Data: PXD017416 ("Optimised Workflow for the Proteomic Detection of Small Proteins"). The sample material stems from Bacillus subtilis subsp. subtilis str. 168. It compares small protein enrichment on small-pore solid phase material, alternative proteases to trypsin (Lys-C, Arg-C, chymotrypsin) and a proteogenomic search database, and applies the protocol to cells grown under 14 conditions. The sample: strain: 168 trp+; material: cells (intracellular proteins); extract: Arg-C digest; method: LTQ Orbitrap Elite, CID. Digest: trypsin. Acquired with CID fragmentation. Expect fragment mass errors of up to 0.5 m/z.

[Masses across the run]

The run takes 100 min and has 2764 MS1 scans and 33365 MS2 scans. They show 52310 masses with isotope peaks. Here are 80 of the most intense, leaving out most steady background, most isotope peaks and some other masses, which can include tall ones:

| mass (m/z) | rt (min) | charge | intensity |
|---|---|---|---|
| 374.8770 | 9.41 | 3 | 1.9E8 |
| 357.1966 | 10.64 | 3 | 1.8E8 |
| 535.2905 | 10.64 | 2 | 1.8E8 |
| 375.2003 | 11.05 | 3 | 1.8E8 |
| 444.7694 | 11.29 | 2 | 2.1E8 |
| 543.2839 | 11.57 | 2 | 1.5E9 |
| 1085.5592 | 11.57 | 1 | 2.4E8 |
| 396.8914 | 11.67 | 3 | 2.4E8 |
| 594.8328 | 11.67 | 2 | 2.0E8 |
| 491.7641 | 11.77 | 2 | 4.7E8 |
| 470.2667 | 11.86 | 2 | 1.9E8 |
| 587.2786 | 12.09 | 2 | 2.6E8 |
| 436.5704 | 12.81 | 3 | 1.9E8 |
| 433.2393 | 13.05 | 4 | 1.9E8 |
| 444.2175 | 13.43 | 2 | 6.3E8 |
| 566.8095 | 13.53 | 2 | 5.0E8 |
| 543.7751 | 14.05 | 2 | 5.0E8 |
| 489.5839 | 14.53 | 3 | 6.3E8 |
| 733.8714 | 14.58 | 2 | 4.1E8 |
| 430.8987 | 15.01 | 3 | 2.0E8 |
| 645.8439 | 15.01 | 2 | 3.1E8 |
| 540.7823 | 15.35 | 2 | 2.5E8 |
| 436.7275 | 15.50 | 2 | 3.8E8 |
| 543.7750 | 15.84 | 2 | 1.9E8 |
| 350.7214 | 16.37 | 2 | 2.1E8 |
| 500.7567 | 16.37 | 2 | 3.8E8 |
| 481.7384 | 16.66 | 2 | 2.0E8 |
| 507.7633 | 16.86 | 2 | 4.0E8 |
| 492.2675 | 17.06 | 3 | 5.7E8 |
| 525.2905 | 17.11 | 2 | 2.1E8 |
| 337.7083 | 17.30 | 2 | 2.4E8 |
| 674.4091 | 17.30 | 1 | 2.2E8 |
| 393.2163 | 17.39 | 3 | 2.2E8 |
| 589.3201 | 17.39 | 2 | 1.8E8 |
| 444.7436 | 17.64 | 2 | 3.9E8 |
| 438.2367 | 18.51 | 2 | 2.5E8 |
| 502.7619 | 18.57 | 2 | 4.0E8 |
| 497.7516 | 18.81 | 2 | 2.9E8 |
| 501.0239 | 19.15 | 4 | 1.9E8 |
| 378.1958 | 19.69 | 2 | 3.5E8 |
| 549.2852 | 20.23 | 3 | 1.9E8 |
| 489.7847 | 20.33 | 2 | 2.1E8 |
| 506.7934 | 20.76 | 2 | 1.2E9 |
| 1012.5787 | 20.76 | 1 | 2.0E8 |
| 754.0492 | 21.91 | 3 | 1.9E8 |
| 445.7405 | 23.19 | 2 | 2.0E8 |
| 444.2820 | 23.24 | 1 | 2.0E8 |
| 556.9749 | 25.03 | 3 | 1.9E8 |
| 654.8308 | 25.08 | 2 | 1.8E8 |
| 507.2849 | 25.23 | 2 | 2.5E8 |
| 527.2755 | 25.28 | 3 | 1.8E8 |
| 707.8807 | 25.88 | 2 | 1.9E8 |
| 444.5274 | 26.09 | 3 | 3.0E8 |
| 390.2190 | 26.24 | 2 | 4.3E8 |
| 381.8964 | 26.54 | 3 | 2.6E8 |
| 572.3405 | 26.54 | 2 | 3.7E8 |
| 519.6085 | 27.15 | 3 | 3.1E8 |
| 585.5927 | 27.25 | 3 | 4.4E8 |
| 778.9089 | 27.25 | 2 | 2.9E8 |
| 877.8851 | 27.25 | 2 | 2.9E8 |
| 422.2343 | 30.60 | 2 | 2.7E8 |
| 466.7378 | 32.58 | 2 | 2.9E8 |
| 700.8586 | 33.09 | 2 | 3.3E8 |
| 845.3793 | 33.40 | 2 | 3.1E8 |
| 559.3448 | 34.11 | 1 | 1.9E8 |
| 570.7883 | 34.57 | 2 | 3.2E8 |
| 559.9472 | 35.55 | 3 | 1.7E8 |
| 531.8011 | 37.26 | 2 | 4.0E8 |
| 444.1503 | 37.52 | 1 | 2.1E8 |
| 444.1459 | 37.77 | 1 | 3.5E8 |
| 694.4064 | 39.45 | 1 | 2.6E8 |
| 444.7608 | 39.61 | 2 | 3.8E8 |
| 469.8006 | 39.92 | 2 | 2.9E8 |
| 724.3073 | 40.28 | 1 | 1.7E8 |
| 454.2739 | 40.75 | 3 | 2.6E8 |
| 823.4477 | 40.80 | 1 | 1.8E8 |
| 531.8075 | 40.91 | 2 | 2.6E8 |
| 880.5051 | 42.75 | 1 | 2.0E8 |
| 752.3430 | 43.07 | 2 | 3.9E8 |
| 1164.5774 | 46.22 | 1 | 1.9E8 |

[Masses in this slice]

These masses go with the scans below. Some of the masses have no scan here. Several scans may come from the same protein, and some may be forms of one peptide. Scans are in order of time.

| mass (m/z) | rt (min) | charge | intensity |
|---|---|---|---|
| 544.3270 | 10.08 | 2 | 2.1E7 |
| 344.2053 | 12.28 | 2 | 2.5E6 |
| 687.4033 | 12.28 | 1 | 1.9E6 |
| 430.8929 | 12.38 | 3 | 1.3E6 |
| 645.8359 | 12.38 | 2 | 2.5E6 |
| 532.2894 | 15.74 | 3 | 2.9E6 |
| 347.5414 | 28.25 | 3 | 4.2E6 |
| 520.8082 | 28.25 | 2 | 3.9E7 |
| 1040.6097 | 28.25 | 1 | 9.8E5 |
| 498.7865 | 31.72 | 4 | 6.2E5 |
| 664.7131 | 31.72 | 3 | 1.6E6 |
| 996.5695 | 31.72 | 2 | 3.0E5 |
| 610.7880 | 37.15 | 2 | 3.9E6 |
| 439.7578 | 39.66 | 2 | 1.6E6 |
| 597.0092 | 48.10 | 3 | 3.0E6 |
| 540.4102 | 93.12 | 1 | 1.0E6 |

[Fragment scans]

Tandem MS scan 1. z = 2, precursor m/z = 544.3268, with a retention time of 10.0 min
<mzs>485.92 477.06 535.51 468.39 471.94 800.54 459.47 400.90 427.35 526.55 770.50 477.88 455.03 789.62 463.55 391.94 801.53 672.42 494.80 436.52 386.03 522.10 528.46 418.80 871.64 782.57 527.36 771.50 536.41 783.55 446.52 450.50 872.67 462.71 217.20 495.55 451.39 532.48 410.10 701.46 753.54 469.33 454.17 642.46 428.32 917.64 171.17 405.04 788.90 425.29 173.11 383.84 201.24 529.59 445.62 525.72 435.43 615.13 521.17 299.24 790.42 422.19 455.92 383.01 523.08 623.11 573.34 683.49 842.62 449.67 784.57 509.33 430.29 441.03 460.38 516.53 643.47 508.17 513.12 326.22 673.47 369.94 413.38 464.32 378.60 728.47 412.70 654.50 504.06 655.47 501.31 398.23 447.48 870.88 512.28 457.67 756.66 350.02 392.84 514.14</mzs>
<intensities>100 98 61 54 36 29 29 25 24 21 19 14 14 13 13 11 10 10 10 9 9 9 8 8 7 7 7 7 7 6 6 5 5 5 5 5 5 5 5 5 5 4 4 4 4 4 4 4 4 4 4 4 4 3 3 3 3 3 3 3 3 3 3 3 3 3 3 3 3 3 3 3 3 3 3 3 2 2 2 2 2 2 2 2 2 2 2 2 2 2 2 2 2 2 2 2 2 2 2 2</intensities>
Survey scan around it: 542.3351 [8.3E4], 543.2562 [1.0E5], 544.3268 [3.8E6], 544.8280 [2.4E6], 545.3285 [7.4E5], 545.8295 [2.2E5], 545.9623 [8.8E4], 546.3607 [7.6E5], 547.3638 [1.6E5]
Peaks accounted for: -
Assignment: none found

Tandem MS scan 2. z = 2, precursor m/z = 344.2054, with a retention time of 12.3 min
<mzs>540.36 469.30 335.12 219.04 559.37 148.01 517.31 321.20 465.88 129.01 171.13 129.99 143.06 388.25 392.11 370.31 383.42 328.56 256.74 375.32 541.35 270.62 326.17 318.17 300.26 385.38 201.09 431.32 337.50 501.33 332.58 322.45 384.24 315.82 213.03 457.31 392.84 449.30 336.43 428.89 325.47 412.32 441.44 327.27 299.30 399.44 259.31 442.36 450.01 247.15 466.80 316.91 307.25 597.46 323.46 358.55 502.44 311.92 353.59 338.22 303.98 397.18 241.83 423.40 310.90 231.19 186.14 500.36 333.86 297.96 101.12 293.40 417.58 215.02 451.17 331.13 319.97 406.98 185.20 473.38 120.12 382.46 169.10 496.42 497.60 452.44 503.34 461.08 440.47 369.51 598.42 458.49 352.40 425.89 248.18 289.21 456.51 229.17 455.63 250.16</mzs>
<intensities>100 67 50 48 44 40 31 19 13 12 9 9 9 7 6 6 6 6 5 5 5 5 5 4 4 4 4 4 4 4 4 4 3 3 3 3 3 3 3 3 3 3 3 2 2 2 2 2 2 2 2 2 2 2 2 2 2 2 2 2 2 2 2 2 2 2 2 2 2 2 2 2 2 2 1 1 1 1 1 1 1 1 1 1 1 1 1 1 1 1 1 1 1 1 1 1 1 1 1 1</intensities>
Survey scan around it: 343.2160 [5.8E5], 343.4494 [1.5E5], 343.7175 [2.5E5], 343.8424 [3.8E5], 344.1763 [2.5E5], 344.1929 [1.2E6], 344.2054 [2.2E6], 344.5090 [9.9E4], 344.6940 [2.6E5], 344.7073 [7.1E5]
Peaks accounted for:
* 219.04 = y2
* 318.17 = y3
* 559.37 = y6
* 299.30 = b3
* 370.31 = b4
* 469.30 = b5
* 201.09 = y2-H2O
* 335.12 = p-H2O²⁺
Assignment: KGLAVEA - good

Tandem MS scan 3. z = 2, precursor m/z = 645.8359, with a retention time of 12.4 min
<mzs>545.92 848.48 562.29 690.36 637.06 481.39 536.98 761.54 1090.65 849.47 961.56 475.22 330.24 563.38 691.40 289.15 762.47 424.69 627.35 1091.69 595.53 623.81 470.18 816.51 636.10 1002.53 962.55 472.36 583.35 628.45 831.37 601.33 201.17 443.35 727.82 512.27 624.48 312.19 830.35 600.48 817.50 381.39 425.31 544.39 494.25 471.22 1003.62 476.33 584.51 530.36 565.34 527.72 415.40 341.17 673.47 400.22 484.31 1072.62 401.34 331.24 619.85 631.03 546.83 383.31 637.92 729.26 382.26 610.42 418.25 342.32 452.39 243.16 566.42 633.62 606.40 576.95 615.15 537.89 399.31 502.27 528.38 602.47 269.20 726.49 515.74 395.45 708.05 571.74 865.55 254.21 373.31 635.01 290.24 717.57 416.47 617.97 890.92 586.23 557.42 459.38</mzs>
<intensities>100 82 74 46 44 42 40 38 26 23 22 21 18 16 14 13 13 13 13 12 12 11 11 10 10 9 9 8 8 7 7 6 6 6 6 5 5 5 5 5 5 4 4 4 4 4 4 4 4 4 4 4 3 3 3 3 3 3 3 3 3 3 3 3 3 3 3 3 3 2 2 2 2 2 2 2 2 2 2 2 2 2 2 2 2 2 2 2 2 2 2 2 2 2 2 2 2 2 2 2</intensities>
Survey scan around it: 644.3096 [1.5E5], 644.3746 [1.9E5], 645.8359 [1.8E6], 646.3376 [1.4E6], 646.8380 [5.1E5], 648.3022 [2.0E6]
Peaks accounted for:
* 289.15 = y3
* 418.25 = y4
* 475.22 = y5
* 562.29 = y6
* 690.36 = y7
* 761.54 = y8
* 848.48 = y9
* 424.69 = y9²⁺
* 961.56 = y10
* 481.39 = y10²⁺
* 1090.65 = y11
* 545.92 = y11²⁺
* 595.53 = y12²⁺
* 201.17 = b2
* 330.24 = b3
* 443.35 = b4
* 530.36 = b5
* 601.33 = b6
* 816.51 = b8
* 1002.53 = b10
* 400.22 = y4-H2O
* 544.39 = y6-H2O
* 673.47 = y7-NH3
* 1072.62 = y11-H2O
* 536.98 = y11-H2O²⁺
* 312.19 = b3-H2O
* 425.31 = b4-H2O
* 512.27 = b5-H2O
* 583.35 = b6-H2O
* 415.40 = a4
* 637.06 = p-H2O²⁺
* 476.33 = y5 13C
* 563.38 = y6 13C
* 584.51 = b6-H2O 13C
* 602.47 = b6 13C
* 691.40 = y7 13C
* 762.47 = y8 13C
* 817.50 = b8 13C
* 849.47 = y9 13C
* 962.55 = y10 13C
* 1003.62 = b10 13C
* 1091.69 = y11 13C
Assignment: TVELSAKSGEGGR - firm

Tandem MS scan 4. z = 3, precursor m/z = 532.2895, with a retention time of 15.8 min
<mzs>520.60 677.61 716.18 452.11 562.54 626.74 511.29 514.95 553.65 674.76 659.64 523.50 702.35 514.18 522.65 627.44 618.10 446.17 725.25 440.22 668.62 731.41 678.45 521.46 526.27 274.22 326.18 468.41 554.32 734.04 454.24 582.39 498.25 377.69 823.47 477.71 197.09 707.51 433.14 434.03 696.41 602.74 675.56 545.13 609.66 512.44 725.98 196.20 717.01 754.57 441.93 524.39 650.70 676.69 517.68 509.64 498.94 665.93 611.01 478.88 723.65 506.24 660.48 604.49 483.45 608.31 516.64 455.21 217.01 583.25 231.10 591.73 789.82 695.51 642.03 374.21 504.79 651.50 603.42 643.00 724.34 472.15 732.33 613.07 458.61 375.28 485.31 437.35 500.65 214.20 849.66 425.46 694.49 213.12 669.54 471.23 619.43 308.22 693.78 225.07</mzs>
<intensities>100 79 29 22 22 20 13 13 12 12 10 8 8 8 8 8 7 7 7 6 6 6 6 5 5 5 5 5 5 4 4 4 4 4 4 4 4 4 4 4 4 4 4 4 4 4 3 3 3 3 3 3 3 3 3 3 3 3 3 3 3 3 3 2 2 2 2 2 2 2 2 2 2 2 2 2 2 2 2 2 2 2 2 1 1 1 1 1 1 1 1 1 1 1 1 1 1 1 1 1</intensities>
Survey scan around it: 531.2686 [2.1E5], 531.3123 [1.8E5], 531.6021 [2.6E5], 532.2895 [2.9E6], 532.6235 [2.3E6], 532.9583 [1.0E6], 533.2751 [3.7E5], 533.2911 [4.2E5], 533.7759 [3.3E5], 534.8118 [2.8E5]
Peaks accounted for:
* 511.29 = y4
* 754.57 = y6
* 562.54 = y9²⁺
* 626.74 = y10²⁺
* 677.61 = y11²⁺
* 452.11 = y11³⁺
* 553.65 = y9-H2O²⁺ or y9-NH3²⁺
* 512.44 = y4 13C
Assignment: QITEQLQKDHNIK - firm

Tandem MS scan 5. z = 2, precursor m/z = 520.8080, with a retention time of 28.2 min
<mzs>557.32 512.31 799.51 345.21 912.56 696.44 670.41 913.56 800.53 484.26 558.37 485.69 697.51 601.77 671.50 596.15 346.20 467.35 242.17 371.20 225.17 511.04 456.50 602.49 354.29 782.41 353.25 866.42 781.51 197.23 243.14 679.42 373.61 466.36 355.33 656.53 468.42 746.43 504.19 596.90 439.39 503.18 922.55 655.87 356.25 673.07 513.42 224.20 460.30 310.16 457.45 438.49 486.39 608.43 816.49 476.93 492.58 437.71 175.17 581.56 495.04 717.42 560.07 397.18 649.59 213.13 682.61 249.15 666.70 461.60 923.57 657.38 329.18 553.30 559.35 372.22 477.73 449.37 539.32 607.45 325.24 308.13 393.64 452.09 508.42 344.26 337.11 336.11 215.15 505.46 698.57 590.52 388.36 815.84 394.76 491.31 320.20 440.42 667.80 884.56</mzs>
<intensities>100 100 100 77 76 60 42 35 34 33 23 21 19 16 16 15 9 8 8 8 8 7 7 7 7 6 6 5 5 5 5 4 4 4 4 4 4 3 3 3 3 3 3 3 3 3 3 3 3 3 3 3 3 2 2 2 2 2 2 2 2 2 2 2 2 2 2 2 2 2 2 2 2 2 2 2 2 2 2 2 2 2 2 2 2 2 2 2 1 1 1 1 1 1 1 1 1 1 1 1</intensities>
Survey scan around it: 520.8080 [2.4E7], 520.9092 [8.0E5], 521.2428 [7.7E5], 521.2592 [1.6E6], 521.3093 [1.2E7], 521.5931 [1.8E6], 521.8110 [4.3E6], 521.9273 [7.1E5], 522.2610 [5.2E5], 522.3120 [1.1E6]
Peaks accounted for:
* 175.17 = y1
* 345.21 = y3
* 460.30 = y4
* 557.32 = y5
* 670.41 = y6
* 799.51 = y7
* 912.56 = y8
* 242.17 = b2
* 371.20 = b3
* 484.26 = b4
* 696.44 = b6
* 866.42 = b8
* 781.51 = y7-H2O
* 782.41 = y7-NH3
* 224.20 = b2-H2O
* 225.17 = b2-NH3
* 353.25 = b3-H2O
* 354.29 = b3-NH3
* 466.36 = b4-H2O
* 467.35 = b4-NH3
* 679.42 = b6-NH3
* 372.22 = b3 13C
* 468.42 = b4-NH3 13C
* 558.37 = y5 13C
* 671.50 = y6 13C
* 697.51 = b6 13C
* 800.53 = y7 13C
* 913.56 = y8 13C
Assignment: KLELPDGIR - firm

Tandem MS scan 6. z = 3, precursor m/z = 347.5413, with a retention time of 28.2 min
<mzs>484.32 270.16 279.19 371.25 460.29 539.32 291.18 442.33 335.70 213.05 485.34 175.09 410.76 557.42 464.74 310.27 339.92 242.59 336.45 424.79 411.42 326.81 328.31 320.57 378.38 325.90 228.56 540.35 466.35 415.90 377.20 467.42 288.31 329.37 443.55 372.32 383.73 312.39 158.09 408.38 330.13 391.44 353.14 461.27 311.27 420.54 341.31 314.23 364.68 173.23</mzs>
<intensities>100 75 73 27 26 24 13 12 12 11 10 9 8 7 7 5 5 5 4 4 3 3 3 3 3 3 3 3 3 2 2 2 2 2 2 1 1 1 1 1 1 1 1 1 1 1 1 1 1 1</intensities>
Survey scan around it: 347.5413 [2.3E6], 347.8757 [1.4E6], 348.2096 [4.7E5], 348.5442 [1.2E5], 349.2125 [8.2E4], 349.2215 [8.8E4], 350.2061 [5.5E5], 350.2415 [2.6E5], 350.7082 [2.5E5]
The same neutral mass as scan 5, in a different charge state and at about the same time. Recurring here: that scan's b3, b4, y1, y4 and y5.
Peaks accounted for:
* 175.09 = y1
* 460.29 = y4
* 557.42 = y5
* 279.19 = y5²⁺
* 335.70 = y6²⁺
* 371.25 = b3
* 484.32 = b4
* 242.59 = b4²⁺
* 291.18 = b5²⁺
* 539.32 = y5-H2O
* 466.35 = b4-H2O
* 270.16 = y2-H2O or y5-H2O²⁺
* 372.32 = b3 13C
* 461.27 = y4 13C
* 485.34 = b4 13C
Assignment: KLELPDGIR - firm

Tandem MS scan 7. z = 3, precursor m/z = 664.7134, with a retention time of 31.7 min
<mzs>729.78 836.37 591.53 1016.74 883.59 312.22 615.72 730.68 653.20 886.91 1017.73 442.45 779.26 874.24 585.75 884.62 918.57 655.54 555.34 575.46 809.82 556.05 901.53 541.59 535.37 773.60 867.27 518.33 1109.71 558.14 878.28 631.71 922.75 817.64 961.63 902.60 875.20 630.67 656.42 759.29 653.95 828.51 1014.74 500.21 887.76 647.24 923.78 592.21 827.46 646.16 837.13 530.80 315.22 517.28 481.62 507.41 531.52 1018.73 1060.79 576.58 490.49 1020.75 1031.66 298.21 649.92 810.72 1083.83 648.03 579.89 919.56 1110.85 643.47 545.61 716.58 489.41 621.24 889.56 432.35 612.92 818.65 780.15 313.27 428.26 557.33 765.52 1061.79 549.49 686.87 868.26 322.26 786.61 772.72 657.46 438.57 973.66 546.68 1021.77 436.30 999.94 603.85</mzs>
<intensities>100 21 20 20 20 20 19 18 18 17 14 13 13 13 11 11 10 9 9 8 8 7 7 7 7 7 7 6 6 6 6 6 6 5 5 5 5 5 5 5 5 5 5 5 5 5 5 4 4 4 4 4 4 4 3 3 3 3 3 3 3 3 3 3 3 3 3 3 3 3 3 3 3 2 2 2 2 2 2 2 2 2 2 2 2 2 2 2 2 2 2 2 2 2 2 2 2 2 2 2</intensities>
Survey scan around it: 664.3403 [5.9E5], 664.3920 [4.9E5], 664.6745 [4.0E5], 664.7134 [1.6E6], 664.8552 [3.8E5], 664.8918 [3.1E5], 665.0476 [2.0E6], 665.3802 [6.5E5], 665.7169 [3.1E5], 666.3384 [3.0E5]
Peaks accounted for:
* 786.61 = y7
* 883.59 = y8
* 442.45 = y8²⁺
* 729.78 = y13²⁺
* 779.26 = y14²⁺
* 836.37 = y15²⁺
* 886.91 = y16²⁺
* 591.53 = y16³⁺
* 322.26 = b3
* 436.30 = b4
* 535.37 = b5
* 1109.71 = b10
* 555.34 = b10²⁺
* 884.62 = y8 13C
* 1110.85 = b10 13C
Assignment: GYTNVPVKLHPEVQAVLK - firm

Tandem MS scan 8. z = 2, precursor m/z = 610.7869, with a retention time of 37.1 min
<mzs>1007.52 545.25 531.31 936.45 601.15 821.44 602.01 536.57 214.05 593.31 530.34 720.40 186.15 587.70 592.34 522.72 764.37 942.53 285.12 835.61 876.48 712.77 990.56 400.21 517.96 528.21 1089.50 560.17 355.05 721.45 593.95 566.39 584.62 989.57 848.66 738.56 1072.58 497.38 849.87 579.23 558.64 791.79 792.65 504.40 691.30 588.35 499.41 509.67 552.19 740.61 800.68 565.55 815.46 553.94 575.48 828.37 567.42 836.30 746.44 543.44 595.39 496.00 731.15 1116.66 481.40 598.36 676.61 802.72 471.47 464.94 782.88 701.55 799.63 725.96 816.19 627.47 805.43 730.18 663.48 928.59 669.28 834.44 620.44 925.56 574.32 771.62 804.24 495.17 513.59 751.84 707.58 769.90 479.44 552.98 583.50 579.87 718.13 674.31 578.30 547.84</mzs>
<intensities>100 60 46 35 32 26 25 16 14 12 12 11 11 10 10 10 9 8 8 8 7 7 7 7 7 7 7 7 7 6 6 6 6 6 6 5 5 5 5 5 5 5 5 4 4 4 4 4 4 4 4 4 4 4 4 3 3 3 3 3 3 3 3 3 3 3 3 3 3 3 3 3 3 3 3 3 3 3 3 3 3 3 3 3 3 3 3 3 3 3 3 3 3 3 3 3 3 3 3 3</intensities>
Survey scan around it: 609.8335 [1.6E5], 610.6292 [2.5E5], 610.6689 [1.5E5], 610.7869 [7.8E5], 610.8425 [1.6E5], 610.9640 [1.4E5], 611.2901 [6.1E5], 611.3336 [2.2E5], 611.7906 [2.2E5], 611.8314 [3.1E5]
Peaks accounted for:
* 530.34 = y4
* 764.37 = y6
* 821.44 = y7
* 936.45 = y8
* 1007.52 = y9
* 214.05 = b2
* 285.12 = b3
* 400.21 = b4
* 691.30 = b7
* 828.37 = b8
* 942.53 = b9
* 545.25 = b10²⁺
* 674.31 = b7-NH3
* 186.15 = a2
* 592.34 = a6
Assignment: NVADGYAHNFL - firm

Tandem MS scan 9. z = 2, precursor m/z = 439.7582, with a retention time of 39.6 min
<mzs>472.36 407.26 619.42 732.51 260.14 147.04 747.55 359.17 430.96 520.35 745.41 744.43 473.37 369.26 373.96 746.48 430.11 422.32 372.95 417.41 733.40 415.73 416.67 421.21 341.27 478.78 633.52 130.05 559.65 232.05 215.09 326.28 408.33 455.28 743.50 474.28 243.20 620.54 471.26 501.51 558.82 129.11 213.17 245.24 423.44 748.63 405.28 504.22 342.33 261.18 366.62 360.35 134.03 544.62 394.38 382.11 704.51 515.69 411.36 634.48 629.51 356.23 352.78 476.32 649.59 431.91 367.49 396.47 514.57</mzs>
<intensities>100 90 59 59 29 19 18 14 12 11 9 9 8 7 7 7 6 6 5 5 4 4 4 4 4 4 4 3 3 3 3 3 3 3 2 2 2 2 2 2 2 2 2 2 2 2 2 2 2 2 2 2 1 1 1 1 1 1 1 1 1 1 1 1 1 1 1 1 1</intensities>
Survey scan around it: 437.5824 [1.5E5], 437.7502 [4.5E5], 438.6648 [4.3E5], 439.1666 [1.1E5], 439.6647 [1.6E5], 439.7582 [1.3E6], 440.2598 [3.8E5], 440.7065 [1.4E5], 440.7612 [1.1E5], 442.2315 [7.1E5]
Peaks accounted for:
* 147.04 = y1
* 407.26 = y3
* 520.35 = y4
* 619.42 = y5
* 747.55 = y6
* 359.17 = b3
* 472.36 = b4
* 732.51 = b6
* 130.05 = y1-NH3
* 341.27 = b3-H2O
* 455.28 = b4-NH3
* 260.14 = y2 or b2
* 430.96 = p-H2O²⁺
* 360.35 = b3 13C
* 408.33 = y3 13C
* 473.37 = b4 13C
* 620.54 = y5 13C
* 733.40 = b6 13C
* 748.63 = y6 13C
Assignment: MKVIFLQ - firm

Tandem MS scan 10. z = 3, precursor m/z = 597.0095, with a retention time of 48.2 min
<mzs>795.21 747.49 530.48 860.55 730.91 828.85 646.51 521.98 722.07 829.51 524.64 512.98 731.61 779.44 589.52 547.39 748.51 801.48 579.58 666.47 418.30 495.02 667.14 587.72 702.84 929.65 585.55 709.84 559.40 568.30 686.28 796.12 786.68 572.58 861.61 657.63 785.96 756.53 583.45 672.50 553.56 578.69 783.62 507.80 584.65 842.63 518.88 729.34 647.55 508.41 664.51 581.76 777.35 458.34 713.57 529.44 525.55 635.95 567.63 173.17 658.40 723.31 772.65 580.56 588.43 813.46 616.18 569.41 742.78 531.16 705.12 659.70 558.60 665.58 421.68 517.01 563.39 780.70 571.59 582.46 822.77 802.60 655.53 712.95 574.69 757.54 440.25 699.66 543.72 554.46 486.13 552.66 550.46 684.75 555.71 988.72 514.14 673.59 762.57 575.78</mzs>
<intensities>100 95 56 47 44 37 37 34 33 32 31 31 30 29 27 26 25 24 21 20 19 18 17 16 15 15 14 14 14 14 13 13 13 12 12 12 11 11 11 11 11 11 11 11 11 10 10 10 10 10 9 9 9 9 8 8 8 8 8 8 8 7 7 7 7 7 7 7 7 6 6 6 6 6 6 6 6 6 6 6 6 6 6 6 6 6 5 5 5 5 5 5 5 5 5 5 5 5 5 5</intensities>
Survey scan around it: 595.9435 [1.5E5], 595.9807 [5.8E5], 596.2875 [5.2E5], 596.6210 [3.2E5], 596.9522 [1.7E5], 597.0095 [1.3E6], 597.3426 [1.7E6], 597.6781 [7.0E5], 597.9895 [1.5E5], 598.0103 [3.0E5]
Peaks accounted for:
* 418.30 = y4
* 547.39 = y5
* 646.51 = y6
* 747.49 = y7
* 860.55 = y8
* 988.72 = y9
* 495.02 = y9²⁺
* 666.47 = y12²⁺
* 730.91 = y13²⁺
* 795.21 = y14²⁺
* 530.48 = y14³⁺
* 458.34 = b4
* 672.50 = b6
* 801.48 = b7
* 929.65 = b8
* 521.98 = b9²⁺
* 572.58 = b10²⁺
* 786.68 = b14²⁺
* 529.44 = y5-H2O
* 657.63 = y12-H2O²⁺
* 722.07 = y13-H2O²⁺
* 512.98 = b9-H2O²⁺
* 173.17 = a2
* 524.64 = b14³⁺ or y14-H2O³⁺
* 559.40 = b5 or y10²⁺
* 647.55 = y6 13C
* 673.59 = b6 13C
* 748.51 = y7 13C
* 802.60 = b7 13C
* 861.61 = y8 13C
Assignment: SLKETLEKLTVELSAK - firm

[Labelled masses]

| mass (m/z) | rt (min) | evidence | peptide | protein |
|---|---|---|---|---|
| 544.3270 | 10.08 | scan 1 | unassigned | - |
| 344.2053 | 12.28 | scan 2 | KGLAVEA | rplI |
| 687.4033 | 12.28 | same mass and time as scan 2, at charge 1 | KGLAVEA | rplI |
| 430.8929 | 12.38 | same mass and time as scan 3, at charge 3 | TVELSAKSGEGGR | rplI |
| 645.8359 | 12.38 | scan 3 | TVELSAKSGEGGR | rplI |
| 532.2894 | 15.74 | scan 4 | QITEQLQKDHNIK | rplI |
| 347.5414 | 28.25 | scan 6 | KLELPDGIR | rplI |
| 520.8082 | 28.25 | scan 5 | KLELPDGIR | rplI |
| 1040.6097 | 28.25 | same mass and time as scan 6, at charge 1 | KLELPDGIR | rplI |
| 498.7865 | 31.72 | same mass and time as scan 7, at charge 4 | GYTNVPVKLHPEVQAVLK | rplI |
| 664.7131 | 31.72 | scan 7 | GYTNVPVKLHPEVQAVLK | rplI |
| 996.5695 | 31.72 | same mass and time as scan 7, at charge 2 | GYTNVPVKLHPEVQAVLK | rplI |
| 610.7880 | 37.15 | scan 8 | NVADGYAHNFL | rplI |
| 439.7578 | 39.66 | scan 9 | MKVIFLQ | rplI |
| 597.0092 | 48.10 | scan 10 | SLKETLEKLTVELSAK | rplI |
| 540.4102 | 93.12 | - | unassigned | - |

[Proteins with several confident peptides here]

- Scans 2, 3, 4, 5, 6, 7, 8, 9 and 10: 8 peptides of Large ribosomal subunit protein bL9 (rplI, P37437). These scans cover residues 1-7, 20-30, 33-39, 67-88, 97-109, 114-122 and 125-142 of its 149 residues.